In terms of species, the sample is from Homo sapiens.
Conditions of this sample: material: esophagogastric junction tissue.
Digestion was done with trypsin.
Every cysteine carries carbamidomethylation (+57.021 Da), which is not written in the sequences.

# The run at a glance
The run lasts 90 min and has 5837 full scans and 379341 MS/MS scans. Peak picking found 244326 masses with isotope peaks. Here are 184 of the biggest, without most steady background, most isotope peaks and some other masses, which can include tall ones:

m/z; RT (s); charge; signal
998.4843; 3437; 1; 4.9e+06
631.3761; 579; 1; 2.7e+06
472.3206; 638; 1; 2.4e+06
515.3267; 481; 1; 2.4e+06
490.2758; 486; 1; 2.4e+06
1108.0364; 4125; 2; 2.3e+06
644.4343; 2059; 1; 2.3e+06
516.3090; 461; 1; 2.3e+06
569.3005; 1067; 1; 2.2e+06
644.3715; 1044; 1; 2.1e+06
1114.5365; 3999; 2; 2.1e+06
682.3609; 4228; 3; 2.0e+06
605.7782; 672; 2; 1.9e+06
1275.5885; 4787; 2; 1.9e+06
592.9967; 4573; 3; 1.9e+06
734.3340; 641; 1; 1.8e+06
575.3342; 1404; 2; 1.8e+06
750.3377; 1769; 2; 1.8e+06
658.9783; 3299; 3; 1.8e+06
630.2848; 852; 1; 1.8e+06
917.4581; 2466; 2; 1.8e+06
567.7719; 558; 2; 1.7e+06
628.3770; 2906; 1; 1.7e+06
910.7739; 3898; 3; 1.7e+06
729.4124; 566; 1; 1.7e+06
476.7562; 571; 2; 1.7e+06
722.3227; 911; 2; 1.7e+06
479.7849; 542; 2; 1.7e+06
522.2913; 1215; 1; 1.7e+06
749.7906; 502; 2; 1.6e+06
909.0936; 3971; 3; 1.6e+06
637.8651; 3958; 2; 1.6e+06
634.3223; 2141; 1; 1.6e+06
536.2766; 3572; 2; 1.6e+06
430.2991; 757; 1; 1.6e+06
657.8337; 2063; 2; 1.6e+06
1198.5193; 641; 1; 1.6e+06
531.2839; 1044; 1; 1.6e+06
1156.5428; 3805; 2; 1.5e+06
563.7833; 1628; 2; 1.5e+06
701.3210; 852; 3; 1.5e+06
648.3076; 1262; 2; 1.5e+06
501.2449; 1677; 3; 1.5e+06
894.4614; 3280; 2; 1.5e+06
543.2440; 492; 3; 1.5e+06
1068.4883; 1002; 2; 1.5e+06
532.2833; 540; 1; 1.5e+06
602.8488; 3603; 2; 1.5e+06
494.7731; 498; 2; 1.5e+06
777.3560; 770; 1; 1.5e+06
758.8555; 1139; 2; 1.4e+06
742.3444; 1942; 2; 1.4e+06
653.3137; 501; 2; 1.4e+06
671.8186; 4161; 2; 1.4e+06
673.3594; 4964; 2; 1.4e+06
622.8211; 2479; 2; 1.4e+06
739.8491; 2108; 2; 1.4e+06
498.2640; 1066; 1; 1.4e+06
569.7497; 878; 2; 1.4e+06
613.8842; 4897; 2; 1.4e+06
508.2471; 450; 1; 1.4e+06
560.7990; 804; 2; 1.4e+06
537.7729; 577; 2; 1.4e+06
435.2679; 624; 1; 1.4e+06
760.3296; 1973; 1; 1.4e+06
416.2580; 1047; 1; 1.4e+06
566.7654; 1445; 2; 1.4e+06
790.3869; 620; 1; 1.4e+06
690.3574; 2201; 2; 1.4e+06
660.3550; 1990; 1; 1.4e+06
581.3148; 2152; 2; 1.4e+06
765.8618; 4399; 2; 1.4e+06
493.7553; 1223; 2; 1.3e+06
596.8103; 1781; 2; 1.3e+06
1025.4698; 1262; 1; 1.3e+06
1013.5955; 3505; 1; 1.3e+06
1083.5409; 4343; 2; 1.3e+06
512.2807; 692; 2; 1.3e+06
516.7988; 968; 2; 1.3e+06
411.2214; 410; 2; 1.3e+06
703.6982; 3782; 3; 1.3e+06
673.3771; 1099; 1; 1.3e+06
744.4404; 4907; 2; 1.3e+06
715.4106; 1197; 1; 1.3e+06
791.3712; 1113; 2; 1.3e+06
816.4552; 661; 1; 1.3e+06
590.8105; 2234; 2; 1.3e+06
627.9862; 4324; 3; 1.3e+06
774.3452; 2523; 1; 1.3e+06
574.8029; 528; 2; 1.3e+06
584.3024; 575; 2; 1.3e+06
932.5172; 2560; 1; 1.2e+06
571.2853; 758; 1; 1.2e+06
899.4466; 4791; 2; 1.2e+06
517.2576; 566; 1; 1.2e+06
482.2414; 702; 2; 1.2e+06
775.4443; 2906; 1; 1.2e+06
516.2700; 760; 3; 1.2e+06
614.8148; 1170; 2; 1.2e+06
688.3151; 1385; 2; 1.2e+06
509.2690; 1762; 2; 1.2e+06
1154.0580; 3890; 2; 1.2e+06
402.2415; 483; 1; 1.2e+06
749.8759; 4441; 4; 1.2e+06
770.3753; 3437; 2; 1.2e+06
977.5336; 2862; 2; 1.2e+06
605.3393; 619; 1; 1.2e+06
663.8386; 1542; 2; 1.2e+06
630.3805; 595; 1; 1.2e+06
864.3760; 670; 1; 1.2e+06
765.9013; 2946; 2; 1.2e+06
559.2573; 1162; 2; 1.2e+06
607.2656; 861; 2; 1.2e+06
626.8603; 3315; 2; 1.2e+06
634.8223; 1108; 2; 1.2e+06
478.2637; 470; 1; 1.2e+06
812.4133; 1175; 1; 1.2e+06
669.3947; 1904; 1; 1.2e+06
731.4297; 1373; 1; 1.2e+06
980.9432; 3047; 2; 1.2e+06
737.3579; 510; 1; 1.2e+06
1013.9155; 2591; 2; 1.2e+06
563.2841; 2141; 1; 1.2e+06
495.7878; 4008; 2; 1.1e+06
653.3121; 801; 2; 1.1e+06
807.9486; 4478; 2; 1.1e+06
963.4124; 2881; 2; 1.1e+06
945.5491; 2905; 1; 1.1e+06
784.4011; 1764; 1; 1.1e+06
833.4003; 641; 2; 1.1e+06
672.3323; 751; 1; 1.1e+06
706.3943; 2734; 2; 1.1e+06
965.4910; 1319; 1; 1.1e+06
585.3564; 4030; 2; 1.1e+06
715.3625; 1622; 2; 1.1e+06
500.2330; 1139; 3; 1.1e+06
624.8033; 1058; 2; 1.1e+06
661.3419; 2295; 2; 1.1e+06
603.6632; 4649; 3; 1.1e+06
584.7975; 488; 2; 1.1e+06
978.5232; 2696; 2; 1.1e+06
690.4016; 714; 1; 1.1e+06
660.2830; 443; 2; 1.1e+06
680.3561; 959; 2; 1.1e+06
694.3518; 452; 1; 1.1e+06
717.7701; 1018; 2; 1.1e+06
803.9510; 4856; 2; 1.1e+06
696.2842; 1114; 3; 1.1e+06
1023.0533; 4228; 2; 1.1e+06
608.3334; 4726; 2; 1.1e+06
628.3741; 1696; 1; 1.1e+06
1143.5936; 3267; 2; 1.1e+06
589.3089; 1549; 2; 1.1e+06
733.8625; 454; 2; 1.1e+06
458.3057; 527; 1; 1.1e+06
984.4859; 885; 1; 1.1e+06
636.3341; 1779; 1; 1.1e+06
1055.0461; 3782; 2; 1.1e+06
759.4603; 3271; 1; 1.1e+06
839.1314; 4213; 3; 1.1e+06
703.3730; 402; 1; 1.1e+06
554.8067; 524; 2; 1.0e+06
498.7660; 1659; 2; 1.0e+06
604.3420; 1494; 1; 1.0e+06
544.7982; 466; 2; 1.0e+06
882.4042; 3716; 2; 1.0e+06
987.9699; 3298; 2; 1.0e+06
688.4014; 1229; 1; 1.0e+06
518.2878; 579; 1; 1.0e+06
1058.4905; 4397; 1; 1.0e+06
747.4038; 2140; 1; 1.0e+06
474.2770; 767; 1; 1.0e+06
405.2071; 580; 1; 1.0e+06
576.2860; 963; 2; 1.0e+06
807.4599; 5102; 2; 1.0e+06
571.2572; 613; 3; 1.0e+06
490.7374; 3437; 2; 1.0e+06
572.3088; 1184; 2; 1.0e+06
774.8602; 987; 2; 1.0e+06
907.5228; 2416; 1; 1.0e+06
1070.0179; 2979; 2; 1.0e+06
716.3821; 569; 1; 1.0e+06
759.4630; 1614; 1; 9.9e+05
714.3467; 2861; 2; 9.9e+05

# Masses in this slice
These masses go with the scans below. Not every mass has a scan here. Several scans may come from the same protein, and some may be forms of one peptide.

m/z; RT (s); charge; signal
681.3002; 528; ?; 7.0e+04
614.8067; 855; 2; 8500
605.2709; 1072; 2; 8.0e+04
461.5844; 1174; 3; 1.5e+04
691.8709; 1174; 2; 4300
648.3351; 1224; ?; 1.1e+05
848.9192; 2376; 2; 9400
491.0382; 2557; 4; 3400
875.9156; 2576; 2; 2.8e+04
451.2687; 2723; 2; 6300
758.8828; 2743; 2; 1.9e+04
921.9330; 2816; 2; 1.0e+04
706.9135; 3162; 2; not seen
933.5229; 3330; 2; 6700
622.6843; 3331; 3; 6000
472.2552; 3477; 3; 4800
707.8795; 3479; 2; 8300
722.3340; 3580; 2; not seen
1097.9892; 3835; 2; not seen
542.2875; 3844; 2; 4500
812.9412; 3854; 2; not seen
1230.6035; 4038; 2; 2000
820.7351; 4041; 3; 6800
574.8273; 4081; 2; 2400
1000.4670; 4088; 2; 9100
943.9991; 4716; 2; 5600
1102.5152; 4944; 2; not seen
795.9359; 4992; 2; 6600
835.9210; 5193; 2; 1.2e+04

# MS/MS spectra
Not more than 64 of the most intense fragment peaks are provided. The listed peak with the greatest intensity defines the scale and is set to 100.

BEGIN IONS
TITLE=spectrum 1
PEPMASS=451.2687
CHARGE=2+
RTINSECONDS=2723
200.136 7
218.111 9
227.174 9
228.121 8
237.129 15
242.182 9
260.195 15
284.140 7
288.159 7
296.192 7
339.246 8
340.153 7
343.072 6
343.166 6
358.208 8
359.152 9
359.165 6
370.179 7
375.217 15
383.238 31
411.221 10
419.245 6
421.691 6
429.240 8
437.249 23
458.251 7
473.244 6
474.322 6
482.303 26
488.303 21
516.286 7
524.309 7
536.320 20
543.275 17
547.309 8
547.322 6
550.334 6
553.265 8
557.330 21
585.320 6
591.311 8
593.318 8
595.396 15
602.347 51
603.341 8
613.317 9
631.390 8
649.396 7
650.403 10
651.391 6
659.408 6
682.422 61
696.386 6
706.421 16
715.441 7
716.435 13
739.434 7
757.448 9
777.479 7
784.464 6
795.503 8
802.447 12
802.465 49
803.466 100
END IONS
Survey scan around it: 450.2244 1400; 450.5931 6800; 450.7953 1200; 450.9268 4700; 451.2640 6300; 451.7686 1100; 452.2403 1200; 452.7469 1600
Assignments: 260.20 -> y2; 375.22 -> y3; 488.30 -> y4; 602.35 -> y5; 715.44 -> y6; 802.47 -> y7; 585.32 -> y5-NH3; 784.46 -> y7-H2O
Sequences that fit:
* VSINIDLK, 95%
Source protein: Intermembrane lipid transfer protein VPS13C (VPS13C, Q709C8)

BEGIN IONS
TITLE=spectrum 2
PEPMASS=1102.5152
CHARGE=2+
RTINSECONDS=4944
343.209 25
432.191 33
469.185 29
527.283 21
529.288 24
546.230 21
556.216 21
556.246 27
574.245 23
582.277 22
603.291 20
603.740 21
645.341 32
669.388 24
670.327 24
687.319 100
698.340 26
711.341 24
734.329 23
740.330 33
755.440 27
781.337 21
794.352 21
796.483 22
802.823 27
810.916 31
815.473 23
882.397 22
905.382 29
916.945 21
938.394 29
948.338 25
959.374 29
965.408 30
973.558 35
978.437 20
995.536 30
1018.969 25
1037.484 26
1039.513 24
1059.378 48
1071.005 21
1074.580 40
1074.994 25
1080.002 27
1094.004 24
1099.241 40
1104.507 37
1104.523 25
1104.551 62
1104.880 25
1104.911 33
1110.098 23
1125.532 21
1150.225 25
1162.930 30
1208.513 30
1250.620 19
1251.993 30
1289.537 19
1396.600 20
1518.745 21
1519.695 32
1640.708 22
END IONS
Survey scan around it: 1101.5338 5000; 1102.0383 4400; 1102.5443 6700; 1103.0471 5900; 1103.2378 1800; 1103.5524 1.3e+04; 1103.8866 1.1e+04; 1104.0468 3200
Assignments: 603.29 -> y5; 734.33 -> y6; 574.25 -> b5; 687.32 -> b6; 556.22 -> b5-H2O; 1094.00 -> prec-NH3++
Sequences that fit:
* DEESLIPETIDDLMTPEEK, 60%
Source protein: Intermembrane lipid transfer protein VPS13C (VPS13C, Q709C8), if the peptide is right

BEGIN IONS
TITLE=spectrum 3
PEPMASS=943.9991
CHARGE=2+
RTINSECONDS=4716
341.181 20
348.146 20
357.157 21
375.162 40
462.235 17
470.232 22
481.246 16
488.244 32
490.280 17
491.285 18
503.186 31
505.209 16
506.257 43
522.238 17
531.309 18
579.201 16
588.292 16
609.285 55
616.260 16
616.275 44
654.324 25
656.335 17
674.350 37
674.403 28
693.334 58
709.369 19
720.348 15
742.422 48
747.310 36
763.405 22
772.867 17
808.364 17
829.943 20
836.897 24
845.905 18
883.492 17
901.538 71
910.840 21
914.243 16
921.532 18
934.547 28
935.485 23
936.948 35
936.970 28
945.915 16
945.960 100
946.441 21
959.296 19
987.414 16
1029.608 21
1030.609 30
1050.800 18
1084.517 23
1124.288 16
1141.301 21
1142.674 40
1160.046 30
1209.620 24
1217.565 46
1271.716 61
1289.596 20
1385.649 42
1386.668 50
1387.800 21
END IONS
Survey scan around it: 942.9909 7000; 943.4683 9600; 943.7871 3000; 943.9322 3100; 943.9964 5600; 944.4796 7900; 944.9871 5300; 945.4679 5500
Assignments: 490.28 -> y4; 674.40 -> y6; 901.54 -> y8; 1029.61 -> y9; 1142.67 -> y10; 1271.72 -> y11; 829.94 -> y14++; 503.19 -> b4; 616.28 -> b5; 935.49 -> prec-NH3++
Sequences that fit:
* LDCNIEIQNIAIELTK, 99%
Source protein: Intermembrane lipid transfer protein VPS13C (VPS13C, Q709C8)

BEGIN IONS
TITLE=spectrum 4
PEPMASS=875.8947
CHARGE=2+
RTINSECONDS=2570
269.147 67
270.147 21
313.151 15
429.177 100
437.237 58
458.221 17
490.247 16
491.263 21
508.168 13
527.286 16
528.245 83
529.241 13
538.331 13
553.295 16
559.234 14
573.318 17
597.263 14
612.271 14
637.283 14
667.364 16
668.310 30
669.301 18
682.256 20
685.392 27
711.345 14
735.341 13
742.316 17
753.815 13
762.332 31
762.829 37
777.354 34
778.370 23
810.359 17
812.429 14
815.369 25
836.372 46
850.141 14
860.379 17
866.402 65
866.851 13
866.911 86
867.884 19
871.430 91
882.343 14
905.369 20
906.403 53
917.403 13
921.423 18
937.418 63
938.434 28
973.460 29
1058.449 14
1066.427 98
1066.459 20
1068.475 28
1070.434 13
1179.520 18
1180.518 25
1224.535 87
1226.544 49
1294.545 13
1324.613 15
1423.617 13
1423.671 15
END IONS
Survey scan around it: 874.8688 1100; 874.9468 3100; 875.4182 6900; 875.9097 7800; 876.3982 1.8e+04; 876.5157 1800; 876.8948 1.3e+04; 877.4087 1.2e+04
Assignments: 490.25 -> y4; 777.35 -> y7; 906.40 -> y8; 1066.43 -> y9; 1179.52 -> y10; 1294.55 -> y11; 1423.62 -> y12; 762.83 -> y13++; 753.82 -> y13-H2O++; 810.36 -> y14-H2O++; 667.36 -> b6-H2O; 866.91 -> prec-H2O++; 1180.52 -> y10 isotope
Sequences that fit:
* ILTEN(deam)LCEGTEDLDK, 85%
* ILTENLCEGTEDLDK via the M+1 peak, 15%
A deamidated peptide is hard to tell from a heavier isotope of the unmodified one.
Source protein: Intermembrane lipid transfer protein VPS13C (VPS13C, Q709C8)

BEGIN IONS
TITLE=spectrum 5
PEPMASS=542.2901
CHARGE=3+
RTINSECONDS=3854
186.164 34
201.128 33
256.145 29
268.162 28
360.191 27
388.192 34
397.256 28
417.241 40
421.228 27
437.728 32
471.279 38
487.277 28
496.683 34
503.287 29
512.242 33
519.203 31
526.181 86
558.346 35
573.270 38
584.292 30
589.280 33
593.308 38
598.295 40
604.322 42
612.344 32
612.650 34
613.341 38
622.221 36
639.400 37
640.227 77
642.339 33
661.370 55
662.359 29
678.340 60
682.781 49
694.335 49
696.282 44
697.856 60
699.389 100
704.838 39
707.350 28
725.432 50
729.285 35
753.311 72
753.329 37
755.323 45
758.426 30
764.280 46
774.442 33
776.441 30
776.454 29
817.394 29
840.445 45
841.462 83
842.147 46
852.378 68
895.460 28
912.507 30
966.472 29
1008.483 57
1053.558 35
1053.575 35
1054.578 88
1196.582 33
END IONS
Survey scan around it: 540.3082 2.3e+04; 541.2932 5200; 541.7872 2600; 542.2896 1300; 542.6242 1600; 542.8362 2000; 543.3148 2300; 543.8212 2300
Assignments: 397.26 -> y3; 612.34 -> y5; 725.43 -> y6; 840.45 -> y7; 1053.58 -> y9; 642.34 -> y11++; 584.29 -> y10-NH3++
Sequences that fit:
* DIIVMNVDLQSIHK, 90%
Source protein: Intermembrane lipid transfer protein VPS13C (VPS13C, Q709C8)
Probably mixed in: DHADSNIVIMLVGNK (3+), giving 640.23 -> b6; 661.37 -> y6; 753.31 -> b7; 852.38 -> b8

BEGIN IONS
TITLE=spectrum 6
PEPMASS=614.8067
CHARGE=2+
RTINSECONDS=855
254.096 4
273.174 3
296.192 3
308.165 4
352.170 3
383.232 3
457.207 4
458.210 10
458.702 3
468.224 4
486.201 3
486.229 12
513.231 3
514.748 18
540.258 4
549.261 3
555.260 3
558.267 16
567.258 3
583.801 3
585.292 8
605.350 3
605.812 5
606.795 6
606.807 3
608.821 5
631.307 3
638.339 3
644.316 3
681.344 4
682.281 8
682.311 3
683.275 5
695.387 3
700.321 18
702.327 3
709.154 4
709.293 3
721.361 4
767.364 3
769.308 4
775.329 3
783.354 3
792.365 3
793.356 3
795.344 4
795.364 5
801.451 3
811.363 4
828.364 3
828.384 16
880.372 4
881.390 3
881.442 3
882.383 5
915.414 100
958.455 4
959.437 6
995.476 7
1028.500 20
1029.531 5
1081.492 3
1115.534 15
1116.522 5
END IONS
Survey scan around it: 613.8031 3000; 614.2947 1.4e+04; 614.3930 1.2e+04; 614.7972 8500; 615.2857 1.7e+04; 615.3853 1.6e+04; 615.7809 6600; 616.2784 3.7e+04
Assignments: 486.23 -> y4; 585.29 -> y5; 700.32 -> y6; 828.38 -> y7; 915.41 -> y8; 458.21 -> y8++; 1028.50 -> y9; 514.75 -> y9++; 1115.53 -> y10; 558.27 -> y10++; 644.32 -> b6; 995.48 -> b9; 468.22 -> y4-H2O; 682.31 -> y6-H2O; 811.36 -> y7-NH3; 549.26 -> y10-H2O++; 296.19 -> b3-H2O; 383.23 -> b4-H2O; 605.81 -> prec-H2O++
Sequences that fit:
* ISISQDVHDSK, 99%
Source protein: Intermembrane lipid transfer protein VPS13C (VPS13C, Q709C8)

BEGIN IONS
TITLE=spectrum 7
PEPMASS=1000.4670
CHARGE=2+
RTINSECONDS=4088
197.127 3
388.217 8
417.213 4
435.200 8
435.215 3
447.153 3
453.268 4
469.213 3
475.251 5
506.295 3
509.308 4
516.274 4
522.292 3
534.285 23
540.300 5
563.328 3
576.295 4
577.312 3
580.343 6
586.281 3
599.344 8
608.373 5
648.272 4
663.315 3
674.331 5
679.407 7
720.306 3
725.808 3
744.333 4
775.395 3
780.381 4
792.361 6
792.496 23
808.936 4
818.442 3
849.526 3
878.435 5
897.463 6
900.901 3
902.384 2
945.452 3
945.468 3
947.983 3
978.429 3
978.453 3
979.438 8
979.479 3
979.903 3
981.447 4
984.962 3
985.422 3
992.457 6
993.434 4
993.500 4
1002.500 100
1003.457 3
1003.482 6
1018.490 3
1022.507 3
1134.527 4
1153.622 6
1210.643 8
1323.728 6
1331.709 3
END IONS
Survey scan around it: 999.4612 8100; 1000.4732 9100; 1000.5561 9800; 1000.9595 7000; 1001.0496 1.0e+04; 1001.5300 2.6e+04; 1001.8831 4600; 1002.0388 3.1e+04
Assignments: 435.20 -> y4; 663.32 -> y6; 792.36 -> y7; 978.43 -> y8; 1134.53 -> y10; 534.29 -> b5; 1022.51 -> b10; 417.21 -> b4-H2O; 516.27 -> b5-H2O; 506.30 -> a5
Sequences that fit:
* LSSFVMNSGVWEEVGCAK, 85%
Source protein: Proteasome assembly chaperone 1 (PSMG1, O95456)

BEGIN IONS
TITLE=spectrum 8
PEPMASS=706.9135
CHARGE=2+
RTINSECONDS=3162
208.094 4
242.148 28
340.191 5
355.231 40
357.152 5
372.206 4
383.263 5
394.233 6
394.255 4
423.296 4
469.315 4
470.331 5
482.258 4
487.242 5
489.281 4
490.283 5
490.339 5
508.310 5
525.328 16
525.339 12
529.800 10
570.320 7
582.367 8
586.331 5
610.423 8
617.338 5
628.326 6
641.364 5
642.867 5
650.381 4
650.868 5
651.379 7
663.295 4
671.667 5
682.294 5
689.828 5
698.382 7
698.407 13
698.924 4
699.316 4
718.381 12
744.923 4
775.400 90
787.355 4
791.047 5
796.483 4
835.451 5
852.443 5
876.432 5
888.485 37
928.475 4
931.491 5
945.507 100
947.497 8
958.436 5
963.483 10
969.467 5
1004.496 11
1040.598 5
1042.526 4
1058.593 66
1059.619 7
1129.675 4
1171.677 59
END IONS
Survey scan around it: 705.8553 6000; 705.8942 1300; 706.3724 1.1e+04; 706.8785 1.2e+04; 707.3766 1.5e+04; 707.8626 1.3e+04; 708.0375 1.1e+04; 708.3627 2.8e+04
Assignments: 489.28 -> y4; 617.34 -> y5; 718.38 -> y6; 775.40 -> y7; 888.49 -> y8; 945.51 -> y9; 1058.59 -> y10; 529.80 -> y10++; 1171.68 -> y11; 650.38 -> y12++; 242.15 -> b2; 355.23 -> b3; 525.34 -> b5; 796.48 -> b8; 928.48 -> y9-NH3; 1040.60 -> y10-H2O; 641.36 -> y12-H2O++; 508.31 -> b5-NH3; 698.41 -> prec-NH3++
Sequences that fit:
* IQIIGLGTQVSQR, 99%
Source protein: Intermembrane lipid transfer protein VPS13C (VPS13C, Q709C8)

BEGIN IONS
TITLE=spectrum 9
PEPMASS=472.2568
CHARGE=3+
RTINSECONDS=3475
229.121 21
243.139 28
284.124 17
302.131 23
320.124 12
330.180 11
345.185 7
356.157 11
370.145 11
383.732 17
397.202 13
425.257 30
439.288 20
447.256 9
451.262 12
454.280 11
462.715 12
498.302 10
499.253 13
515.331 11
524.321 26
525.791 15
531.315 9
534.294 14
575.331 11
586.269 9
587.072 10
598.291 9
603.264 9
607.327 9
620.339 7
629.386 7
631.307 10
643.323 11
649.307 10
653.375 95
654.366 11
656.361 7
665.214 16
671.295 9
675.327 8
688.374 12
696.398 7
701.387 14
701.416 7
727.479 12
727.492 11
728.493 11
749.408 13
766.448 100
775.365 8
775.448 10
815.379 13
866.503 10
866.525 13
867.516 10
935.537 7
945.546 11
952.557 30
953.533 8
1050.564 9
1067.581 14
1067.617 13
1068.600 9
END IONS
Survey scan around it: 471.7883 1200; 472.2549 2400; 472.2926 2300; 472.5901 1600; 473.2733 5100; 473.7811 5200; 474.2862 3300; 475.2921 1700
Assignments: 425.26 -> y3; 524.32 -> y4; 653.38 -> y5; 766.45 -> y6; 383.73 -> y6++; 952.56 -> y8; 1067.58 -> y9; 534.29 -> y9++; 649.31 -> b6; 935.54 -> y8-NH3; 1050.56 -> y9-NH3; 525.79 -> y9-NH3++; 330.18 -> b3-H2O; 631.31 -> b6-H2O; 284.12 -> internal-DSV-H2O; 302.13 -> internal-DSV
Sequences that fit:
* YAIDSVLEVHIR, 99%
Source protein: Intermembrane lipid transfer protein VPS13C (VPS13C, Q709C8)

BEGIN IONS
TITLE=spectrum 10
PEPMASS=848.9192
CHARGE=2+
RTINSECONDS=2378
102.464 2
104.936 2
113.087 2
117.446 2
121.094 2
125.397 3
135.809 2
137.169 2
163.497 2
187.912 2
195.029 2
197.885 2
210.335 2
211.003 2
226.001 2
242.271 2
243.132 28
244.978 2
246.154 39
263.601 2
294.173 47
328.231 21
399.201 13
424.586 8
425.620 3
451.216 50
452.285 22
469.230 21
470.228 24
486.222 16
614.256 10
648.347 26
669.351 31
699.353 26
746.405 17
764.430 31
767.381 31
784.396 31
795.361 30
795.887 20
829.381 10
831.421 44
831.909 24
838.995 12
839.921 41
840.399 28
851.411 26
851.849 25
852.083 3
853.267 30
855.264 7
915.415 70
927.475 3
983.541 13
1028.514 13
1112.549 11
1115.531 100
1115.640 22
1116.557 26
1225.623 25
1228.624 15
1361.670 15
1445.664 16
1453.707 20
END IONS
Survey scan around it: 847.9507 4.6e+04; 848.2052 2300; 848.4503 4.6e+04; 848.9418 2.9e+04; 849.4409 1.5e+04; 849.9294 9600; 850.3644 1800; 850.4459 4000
Against scan 6, the neutral mass is about 468.23 Da heavier. Shared peaks include that scan's y4, y8, y9 and y10. Shifted by that mass: scan 6's b6 to 1112.55 (b10 here).
Assignments: 486.22 -> y4; 915.42 -> y8; 1028.51 -> y9; 1115.53 -> y10; 1228.62 -> y11; 784.40 -> y14++; 469.23 -> b4; 669.35 -> b6; 1112.55 -> b10; 1453.71 -> y13-NH3; 451.22 -> b4-H2O; 764.43 -> b7-H2O; 1445.66 -> b13-H2O; 839.92 -> prec-H2O++; 840.40 -> prec-NH3++
Sequences that fit:
* EPLEISISQDVHDSK, 98%
Source protein: Intermembrane lipid transfer protein VPS13C (VPS13C, Q709C8)

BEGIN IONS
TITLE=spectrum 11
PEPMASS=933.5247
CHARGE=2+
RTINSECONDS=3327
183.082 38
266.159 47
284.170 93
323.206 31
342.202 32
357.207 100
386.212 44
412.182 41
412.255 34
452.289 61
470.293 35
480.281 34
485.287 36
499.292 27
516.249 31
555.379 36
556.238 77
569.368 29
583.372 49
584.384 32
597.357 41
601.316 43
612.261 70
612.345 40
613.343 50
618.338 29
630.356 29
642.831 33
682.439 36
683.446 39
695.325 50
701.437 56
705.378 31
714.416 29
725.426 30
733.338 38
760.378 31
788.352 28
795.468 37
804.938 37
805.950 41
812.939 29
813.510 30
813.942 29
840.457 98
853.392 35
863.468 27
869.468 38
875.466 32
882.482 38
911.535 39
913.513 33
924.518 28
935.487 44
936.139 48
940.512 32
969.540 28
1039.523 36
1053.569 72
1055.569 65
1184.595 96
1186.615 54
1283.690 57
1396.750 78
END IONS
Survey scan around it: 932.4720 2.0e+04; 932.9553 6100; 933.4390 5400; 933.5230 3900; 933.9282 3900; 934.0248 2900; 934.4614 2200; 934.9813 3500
Against scan 5, this peptide measures about 241.19 Da heavier. Shared peaks include scan 5's y5, y6, y7 and y9.
Assignments: 284.17 -> y2; 612.35 -> y5; 725.43 -> y6; 840.46 -> y7; 1053.57 -> y9; 1184.60 -> y10; 1283.69 -> y11; 1396.75 -> y12; 812.94 -> y14++; 357.21 -> b3; 470.29 -> b4; 583.37 -> b5; 682.44 -> b6; 266.16 -> y2-H2O; 452.29 -> b4-H2O; 795.47 -> b7-H2O; 555.38 -> a5; 924.52 -> prec-H2O++; 342.20 -> internal-DII
Sequences that fit:
* LKDIIVMNVDLQSIHK, 98%
Source protein: Intermembrane lipid transfer protein VPS13C (VPS13C, Q709C8)

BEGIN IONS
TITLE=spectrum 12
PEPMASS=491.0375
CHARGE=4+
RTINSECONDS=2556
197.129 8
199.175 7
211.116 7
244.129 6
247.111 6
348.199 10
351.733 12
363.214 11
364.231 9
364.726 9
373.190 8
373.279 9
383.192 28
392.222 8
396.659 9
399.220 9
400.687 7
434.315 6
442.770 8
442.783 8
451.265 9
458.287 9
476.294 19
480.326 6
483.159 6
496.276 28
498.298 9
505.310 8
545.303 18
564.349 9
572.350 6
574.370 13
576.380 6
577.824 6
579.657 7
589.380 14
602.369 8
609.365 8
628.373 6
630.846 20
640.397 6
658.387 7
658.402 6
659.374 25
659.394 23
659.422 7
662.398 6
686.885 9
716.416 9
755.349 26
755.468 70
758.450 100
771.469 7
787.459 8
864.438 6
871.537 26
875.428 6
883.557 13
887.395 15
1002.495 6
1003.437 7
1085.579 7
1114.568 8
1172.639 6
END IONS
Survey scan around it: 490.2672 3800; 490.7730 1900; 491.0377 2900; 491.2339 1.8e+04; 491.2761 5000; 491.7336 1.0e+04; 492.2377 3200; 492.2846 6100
Assignments: 373.28 -> y3; 658.40 -> y6; 755.47 -> y7; 883.56 -> y8; 1172.64 -> y11; 686.89 -> y13++; 476.29 -> b4; 589.38 -> b5; 197.13 -> b5+++; 351.73 -> b6++; 640.40 -> y6-H2O; 577.82 -> y11-H2O++; 458.29 -> b4-H2O; 572.35 -> b5-NH3; 771.47 -> b7-H2O; 348.20 -> internal-PLH; 364.23 -> internal-LHL; 383.19 -> internal-PGLD; 399.22 -> internal-GLDL; 451.27 -> internal-HLIS; 496.28 -> internal-PGLDL; 574.37 -> internal-PLHLI
Sequences that fit:
* KPLHLISSSDKPGLDLLK, 90%
Source protein: Intermembrane lipid transfer protein VPS13C (VPS13C, Q709C8)

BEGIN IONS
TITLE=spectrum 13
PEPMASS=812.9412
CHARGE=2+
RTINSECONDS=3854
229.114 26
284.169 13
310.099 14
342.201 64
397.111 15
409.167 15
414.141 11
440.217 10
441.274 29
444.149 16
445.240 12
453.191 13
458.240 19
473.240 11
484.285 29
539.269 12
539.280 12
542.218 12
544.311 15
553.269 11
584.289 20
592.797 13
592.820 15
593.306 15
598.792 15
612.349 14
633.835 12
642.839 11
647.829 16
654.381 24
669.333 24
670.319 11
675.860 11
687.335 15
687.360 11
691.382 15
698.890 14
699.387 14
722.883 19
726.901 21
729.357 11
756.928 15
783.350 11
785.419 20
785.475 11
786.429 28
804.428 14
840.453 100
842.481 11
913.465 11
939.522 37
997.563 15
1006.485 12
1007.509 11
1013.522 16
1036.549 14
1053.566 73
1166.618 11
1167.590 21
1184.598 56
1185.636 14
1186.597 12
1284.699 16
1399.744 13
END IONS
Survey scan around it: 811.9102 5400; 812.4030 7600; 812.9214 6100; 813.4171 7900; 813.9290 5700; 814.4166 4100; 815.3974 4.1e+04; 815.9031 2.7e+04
The same neutral mass as scan 5, at another charge and at about the same time. The peaks in common include scan 5's y5, y7 and y9.
Assignments: 284.17 -> y2; 484.29 -> y4; 612.35 -> y5; 840.45 -> y7; 939.52 -> y8; 1053.57 -> y9; 1184.60 -> y10; 592.82 -> y10++; 698.89 -> y12++; 229.11 -> b2; 342.20 -> b3; 441.27 -> b4; 785.42 -> b7; 1013.52 -> b9; 1036.55 -> y9-NH3; 1166.62 -> y10-H2O; 1167.59 -> y10-NH3; 584.29 -> y10-NH3++; 633.84 -> y11-NH3++; 669.33 -> b6-NH3; 804.43 -> prec-NH3++; 458.24 -> internal-IVMN; 699.39 -> y12++ isotope
Sequences that fit:
* DIIVMNVDLQSIHK, 99%
Source protein: Intermembrane lipid transfer protein VPS13C (VPS13C, Q709C8)

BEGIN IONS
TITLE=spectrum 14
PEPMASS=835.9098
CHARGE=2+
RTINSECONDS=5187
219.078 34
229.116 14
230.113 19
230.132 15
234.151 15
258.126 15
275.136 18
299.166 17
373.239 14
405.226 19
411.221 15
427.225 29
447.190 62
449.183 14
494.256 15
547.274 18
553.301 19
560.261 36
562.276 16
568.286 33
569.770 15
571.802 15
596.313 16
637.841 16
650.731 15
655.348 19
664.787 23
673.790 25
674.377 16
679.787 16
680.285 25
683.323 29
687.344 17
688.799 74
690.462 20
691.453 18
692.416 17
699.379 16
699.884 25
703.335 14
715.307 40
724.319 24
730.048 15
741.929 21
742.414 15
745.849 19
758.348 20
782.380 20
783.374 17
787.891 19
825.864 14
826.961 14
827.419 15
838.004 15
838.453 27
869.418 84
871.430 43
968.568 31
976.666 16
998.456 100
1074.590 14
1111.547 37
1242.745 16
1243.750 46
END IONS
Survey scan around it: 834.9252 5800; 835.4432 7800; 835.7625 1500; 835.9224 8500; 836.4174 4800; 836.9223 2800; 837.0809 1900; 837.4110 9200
Assignments: 405.23 -> y3; 568.29 -> y4; 683.32 -> y5; 782.38 -> y6; 869.42 -> y7; 998.46 -> y8; 1111.55 -> y9; 219.08 -> b2; 447.19 -> b4; 560.26 -> b5; 547.27 -> y9-H2O++; 783.37 -> y13-H2O++; 655.35 -> b6-H2O; 871.43 -> b8-H2O
Sequences that fit:
* SMIDLLESVDYMVR, 99%
Source protein: Intermembrane lipid transfer protein VPS13C (VPS13C, Q709C8)

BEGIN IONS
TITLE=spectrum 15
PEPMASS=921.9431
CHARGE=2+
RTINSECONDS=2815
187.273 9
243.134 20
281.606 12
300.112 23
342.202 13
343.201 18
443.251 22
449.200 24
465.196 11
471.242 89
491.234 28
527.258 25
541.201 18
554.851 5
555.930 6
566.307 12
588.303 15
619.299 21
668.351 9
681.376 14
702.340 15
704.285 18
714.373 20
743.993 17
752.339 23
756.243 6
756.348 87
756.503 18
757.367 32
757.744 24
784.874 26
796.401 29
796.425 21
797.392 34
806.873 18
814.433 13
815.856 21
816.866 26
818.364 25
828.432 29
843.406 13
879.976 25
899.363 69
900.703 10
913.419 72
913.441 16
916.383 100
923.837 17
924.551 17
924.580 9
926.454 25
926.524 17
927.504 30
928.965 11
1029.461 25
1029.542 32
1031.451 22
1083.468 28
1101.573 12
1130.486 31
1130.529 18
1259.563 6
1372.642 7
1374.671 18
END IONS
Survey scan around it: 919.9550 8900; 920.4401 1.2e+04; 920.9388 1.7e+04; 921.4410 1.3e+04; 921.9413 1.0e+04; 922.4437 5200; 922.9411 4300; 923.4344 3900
Assignments: 491.23 -> y4; 619.30 -> y5; 756.35 -> y6; 916.38 -> y7; 1029.46 -> y8; 1130.53 -> y9; 1259.56 -> y10; 1372.64 -> y11; 815.86 -> y13++; 342.20 -> b3; 471.24 -> b4; 814.43 -> b7; 927.50 -> b8; 899.36 -> y7-NH3; 806.87 -> y13-H2O++; 566.31 -> b5-H2O; 796.40 -> b7-H2O; 443.25 -> a4; 913.44 -> prec-NH3++
Sequences that fit:
* VLEELETLCHQNMAR, 99%
Source protein: E3 ubiquitin-protein ligase Jade-2 (JADE2, Q9NQC1)

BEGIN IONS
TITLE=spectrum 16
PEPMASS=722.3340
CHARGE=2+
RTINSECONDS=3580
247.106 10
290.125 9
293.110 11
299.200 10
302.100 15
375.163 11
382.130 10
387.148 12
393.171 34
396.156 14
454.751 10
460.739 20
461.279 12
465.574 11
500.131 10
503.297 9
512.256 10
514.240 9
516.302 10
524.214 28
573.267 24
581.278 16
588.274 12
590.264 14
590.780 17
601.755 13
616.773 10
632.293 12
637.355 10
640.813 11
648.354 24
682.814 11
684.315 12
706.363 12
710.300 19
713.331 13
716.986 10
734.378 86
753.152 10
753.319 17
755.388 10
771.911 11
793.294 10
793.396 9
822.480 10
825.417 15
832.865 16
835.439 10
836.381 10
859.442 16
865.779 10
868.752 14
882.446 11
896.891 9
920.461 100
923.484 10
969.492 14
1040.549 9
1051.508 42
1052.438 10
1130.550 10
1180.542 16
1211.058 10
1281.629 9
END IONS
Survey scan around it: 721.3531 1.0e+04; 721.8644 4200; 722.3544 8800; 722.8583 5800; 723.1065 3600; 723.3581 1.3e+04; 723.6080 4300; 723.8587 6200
Assignments: 461.28 -> y4; 734.38 -> y6; 920.46 -> y7; 460.74 -> y7++; 1051.51 -> y8; 640.81 -> y10++; 393.17 -> b3; 524.21 -> b4; 710.30 -> b5; 581.28 -> y9-H2O++; 632.29 -> y10-NH3++; 247.11 -> b2-H2O; 375.16 -> b3-H2O; 1052.44 -> b8-H2O; 713.33 -> prec-H2O++
Sequences that fit:
* YTQMWSWSNIK, 99%
Source protein: Intermembrane lipid transfer protein VPS13C (VPS13C, Q709C8)

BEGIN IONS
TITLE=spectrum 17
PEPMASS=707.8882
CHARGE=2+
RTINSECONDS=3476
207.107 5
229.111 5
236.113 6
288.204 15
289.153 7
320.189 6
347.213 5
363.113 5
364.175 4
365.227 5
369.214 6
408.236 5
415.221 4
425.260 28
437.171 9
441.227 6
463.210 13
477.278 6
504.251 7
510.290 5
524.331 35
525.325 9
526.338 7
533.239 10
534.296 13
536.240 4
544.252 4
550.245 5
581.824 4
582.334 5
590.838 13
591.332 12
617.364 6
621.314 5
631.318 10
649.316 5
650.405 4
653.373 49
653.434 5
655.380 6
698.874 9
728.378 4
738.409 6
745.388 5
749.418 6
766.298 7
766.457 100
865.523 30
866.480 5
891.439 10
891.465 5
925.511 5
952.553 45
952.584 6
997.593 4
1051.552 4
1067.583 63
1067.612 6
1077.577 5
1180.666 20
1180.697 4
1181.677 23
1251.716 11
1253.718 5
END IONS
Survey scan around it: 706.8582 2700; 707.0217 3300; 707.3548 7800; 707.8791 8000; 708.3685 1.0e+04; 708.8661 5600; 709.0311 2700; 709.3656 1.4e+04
Same neutral mass as scan 9, in a different charge state and at about the same time. Shared peaks include that scan's b6, y3, y4, y5, y6, y8, y9 and y9++.
Assignments: 288.20 -> y2; 425.26 -> y3; 524.33 -> y4; 653.37 -> y5; 766.46 -> y6; 865.52 -> y7; 952.55 -> y8; 1067.58 -> y9; 534.30 -> y9++; 1180.67 -> y10; 590.84 -> y10++; 1251.72 -> y11; 550.25 -> b5; 649.32 -> b6; 891.44 -> b8; 408.24 -> y3-NH3; 749.42 -> y6-NH3; 581.82 -> y10-H2O++; 698.87 -> prec-H2O++; 415.22 -> internal-IDSV; 1181.68 -> y10 isotope
Sequences that fit:
* YAIDSVLEVHIR, 99%
Source protein: Intermembrane lipid transfer protein VPS13C (VPS13C, Q709C8)

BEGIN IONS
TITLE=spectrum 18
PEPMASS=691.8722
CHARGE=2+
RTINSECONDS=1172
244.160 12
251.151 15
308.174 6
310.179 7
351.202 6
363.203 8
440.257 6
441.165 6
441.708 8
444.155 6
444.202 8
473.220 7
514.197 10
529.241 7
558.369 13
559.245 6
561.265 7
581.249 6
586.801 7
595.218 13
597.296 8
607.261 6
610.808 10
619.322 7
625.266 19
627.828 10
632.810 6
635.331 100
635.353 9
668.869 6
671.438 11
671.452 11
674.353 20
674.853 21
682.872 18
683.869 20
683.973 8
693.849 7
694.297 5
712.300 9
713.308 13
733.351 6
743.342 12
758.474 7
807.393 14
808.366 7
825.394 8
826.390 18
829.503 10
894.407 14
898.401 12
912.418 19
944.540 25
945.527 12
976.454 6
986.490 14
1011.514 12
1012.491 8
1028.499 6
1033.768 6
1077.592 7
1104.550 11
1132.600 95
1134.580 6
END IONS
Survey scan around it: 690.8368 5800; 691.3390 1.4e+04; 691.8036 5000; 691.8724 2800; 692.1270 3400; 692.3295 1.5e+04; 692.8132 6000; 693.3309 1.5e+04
Assignments: 558.37 -> y5; 671.44 -> y6; 758.47 -> y7; 829.50 -> y8; 944.54 -> y9; 1132.60 -> y11; 635.33 -> y12++; 251.15 -> b2; 308.17 -> b3; 625.27 -> b6; 712.30 -> b7; 825.39 -> b8; 912.42 -> b9; 607.26 -> b6-H2O; 694.30 -> b7-H2O; 807.39 -> b8-H2O; 894.41 -> b9-H2O; 682.87 -> prec-H2O++
Sequences that fit:
* IHGMDASISVKPK, 99%
Source protein: Intermembrane lipid transfer protein VPS13C (VPS13C, Q709C8)

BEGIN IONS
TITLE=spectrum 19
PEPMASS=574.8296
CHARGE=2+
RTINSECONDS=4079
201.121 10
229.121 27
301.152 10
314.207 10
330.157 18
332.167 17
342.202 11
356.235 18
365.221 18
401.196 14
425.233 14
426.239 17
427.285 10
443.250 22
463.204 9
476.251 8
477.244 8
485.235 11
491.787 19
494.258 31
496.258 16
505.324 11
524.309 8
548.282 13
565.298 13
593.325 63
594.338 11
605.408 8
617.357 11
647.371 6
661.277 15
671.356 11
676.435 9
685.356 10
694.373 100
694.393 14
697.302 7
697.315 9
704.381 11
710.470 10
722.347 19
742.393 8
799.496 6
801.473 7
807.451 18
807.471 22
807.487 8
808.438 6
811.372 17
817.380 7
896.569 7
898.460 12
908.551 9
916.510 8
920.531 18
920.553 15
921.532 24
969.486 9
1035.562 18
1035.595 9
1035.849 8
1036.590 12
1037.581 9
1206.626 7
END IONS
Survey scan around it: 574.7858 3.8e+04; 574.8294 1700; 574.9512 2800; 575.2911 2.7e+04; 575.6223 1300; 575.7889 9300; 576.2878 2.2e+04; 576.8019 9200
Assignments: 365.22 -> y3; 494.26 -> y4; 593.33 -> y5; 694.37 -> y6; 807.47 -> y7; 920.55 -> y8; 1035.56 -> y9; 229.12 -> b2; 342.20 -> b3; 476.25 -> y4-H2O; 477.24 -> y4-NH3; 201.12 -> a2; 314.21 -> a3; 443.25 -> internal-DLIT
Sequences that fit:
* LDLITVEAFK, 99%
Source protein: Proteasome assembly chaperone 1 (PSMG1, O95456)

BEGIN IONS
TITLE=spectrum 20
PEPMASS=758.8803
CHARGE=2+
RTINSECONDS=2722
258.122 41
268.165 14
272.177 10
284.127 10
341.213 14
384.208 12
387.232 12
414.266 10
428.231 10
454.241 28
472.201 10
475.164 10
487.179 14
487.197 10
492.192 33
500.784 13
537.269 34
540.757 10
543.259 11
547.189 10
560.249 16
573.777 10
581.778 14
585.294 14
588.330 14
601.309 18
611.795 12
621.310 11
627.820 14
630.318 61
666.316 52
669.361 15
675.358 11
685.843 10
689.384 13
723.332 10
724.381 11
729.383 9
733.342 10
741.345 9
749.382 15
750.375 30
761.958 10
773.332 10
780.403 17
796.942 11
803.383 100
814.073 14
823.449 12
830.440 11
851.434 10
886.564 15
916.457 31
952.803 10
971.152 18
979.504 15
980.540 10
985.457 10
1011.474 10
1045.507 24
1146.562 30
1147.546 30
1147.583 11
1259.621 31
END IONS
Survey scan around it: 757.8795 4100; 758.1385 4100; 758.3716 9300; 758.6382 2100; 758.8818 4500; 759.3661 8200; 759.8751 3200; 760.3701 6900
Assignments: 537.27 -> y4; 666.32 -> y5; 803.38 -> y6; 916.46 -> y7; 1045.51 -> y8; 1146.56 -> y9; 573.78 -> y9++; 1259.62 -> y10; 630.32 -> y10++; 258.12 -> b2; 601.31 -> b5; 851.43 -> b7; 621.31 -> y10-H2O++; 454.24 -> b4-H2O; 750.38 -> prec-NH3++
Sequences that fit:
* AWLTEIHEYAQR, 99%
Source protein: Ras-related protein Rab-37 (RAB37, Q96AX2)

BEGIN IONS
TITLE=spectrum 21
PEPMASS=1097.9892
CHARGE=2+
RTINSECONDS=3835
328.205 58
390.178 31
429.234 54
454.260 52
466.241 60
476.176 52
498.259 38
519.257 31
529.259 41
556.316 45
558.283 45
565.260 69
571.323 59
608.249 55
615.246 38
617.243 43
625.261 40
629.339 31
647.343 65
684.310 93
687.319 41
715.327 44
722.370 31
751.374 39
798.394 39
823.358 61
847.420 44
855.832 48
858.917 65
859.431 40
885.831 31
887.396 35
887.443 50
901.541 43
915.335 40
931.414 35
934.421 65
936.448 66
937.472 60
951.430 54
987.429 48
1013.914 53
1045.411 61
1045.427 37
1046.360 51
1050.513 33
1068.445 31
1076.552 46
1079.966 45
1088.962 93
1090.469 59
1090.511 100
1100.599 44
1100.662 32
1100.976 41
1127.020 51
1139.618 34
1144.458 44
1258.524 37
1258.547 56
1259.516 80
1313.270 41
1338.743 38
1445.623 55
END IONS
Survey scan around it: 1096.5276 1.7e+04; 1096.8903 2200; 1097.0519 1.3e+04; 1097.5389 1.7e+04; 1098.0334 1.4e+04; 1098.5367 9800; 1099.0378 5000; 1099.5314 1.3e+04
Assignments: 466.24 -> y3; 684.31 -> y5; 1045.43 -> y8; 1258.52 -> y10; 429.23 -> b4; 936.45 -> b8; 931.41 -> y15-NH3++; 498.26 -> b5-H2O; 1088.96 -> prec-NH3++
Sequences that fit:
* LDSLSAYWNVNCSMSYQR via the M+1 peak, 35%
Source protein: Intermembrane lipid transfer protein VPS13C (VPS13C, Q709C8), if the peptide is right

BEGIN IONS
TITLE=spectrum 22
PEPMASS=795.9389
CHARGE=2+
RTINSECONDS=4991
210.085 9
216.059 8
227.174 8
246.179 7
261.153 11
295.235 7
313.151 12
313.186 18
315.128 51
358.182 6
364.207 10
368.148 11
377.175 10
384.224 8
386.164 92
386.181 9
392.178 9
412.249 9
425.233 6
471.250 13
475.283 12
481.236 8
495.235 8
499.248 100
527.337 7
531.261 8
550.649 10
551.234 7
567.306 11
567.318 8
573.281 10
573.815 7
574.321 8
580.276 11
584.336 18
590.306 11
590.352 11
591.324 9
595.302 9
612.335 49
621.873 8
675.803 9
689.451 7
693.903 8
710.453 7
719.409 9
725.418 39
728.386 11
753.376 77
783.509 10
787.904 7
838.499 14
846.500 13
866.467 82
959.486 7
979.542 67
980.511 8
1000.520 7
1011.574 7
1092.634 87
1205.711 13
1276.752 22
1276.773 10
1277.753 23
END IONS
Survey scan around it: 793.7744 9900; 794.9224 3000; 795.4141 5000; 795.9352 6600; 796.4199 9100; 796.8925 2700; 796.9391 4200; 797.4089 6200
Assignments: 261.15 -> y2; 475.28 -> y4; 590.31 -> y5; 753.38 -> y6; 866.47 -> y7; 979.54 -> y8; 1092.63 -> y9; 1205.71 -> y10; 1276.75 -> y11; 315.13 -> b3; 386.16 -> b4; 499.25 -> b5; 612.34 -> b6; 725.42 -> b7; 838.50 -> b8; 573.28 -> y5-NH3; 693.90 -> y12-H2O++; 481.24 -> b5-H2O; 595.30 -> b6-NH3; 584.34 -> a6; 227.17 -> internal-LL; 313.19 -> internal-QAL; 384.22 -> internal-AQAL; 392.18 -> internal-LYD; 1277.75 -> y11 isotope
Sequences that fit:
* DAQALLLLYDITNK, 99%
Source protein: Ras-related protein Rab-37 (RAB37, Q96AX2)

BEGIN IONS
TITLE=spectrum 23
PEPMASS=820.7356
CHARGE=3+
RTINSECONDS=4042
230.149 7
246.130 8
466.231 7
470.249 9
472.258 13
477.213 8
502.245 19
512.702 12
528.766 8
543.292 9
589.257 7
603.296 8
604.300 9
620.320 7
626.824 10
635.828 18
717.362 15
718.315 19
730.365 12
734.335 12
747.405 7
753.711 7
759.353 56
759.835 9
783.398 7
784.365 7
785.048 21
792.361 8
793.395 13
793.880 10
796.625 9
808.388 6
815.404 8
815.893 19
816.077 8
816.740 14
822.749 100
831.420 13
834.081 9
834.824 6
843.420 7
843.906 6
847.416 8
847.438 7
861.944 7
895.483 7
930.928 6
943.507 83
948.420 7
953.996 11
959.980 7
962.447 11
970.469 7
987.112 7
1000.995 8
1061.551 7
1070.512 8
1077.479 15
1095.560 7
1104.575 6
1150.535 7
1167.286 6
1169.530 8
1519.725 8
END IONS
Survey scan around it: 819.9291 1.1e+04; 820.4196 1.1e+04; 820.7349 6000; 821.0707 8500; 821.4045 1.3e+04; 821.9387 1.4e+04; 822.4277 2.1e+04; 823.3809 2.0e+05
Assignments: 502.25 -> y4; 603.30 -> y5; 734.34 -> y6; 847.42 -> y7; 962.45 -> y8; 1077.48 -> y9; 759.35 -> y13++; 815.89 -> y14++; 943.51 -> b8; 472.26 -> b8++; 635.83 -> b11++; 626.82 -> b11-H2O++
Sequences that fit:
* KKDEESLIPETIDDLMTPEEK, 90%
Source protein: Intermembrane lipid transfer protein VPS13C (VPS13C, Q709C8)

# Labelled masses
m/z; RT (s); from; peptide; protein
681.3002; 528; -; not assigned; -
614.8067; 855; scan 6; ISISQDVHDSK; VPS13C
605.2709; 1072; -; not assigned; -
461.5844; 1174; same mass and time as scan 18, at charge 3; IHGMDASISVKPK; VPS13C
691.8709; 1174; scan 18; IHGMDASISVKPK; VPS13C
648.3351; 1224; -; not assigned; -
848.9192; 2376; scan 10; EPLEISISQDVHDSK; VPS13C
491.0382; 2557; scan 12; KPLHLISSSDKPGLDLLK; VPS13C
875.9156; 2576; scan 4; ILTEN(deam)LCEGTEDLDK; VPS13C
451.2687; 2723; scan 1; VSINIDLK; VPS13C
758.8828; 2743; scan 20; AWLTEIHEYAQR; RAB37
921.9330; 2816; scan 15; VLEELETLCHQNMAR; JADE2
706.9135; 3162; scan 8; IQIIGLGTQVSQR; VPS13C
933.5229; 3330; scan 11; LKDIIVMNVDLQSIHK; VPS13C
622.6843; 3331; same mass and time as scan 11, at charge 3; LKDIIVMNVDLQSIHK; VPS13C
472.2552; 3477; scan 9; YAIDSVLEVHIR; VPS13C
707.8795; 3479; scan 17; YAIDSVLEVHIR; VPS13C
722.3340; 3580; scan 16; YTQMWSWSNIK; VPS13C
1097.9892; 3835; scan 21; LDSLSAYWNVNCSMSYQR via the M+1 peak (only a guess); VPS13C, if the peptide is right
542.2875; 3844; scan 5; DIIVMNVDLQSIHK; VPS13C
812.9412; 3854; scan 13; DIIVMNVDLQSIHK; VPS13C
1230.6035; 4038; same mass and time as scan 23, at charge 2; KKDEESLIPETIDDLMTPEEK; VPS13C
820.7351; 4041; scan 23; KKDEESLIPETIDDLMTPEEK; VPS13C
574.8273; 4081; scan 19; LDLITVEAFK; PSMG1
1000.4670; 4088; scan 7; LSSFVMNSGVWEEVGCAK; PSMG1
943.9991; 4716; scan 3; LDCNIEIQNIAIELTK; VPS13C
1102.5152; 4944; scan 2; DEESLIPETIDDLMTPEEK (uncertain); VPS13C, if the peptide is right
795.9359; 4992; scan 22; DAQALLLLYDITNK; RAB37
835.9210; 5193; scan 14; SMIDLLESVDYMVR; VPS13C

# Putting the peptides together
- Scans 1, 3, 4, 5, 6, 8, 9, 10, 11, 12, 13, 14, 16, 17, 18 and 23: 14 peptides of Intermembrane lipid transfer protein VPS13C (VPS13C, Q709C8). These scans cover residues 320-335, 340-353, 376-387, 389-399, 485-505, 555-567, 975-992, 1239-1246, 1366-1380, 1393-1407, 1624-1636 and 1644-1659 of its 3753 residues. Scans 2 and 21 may belong here too.
- Scans 7 and 19: 2 peptides of Proteasome assembly chaperone 1 (PSMG1, O95456). These scans cover residues 83-100 and 242-251 of its 288 residues.
- Scans 20 and 22: 2 peptides of Ras-related protein Rab-37 (RAB37, Q96AX2). These scans cover residues 102-115 and 123-134 of its 223 residues.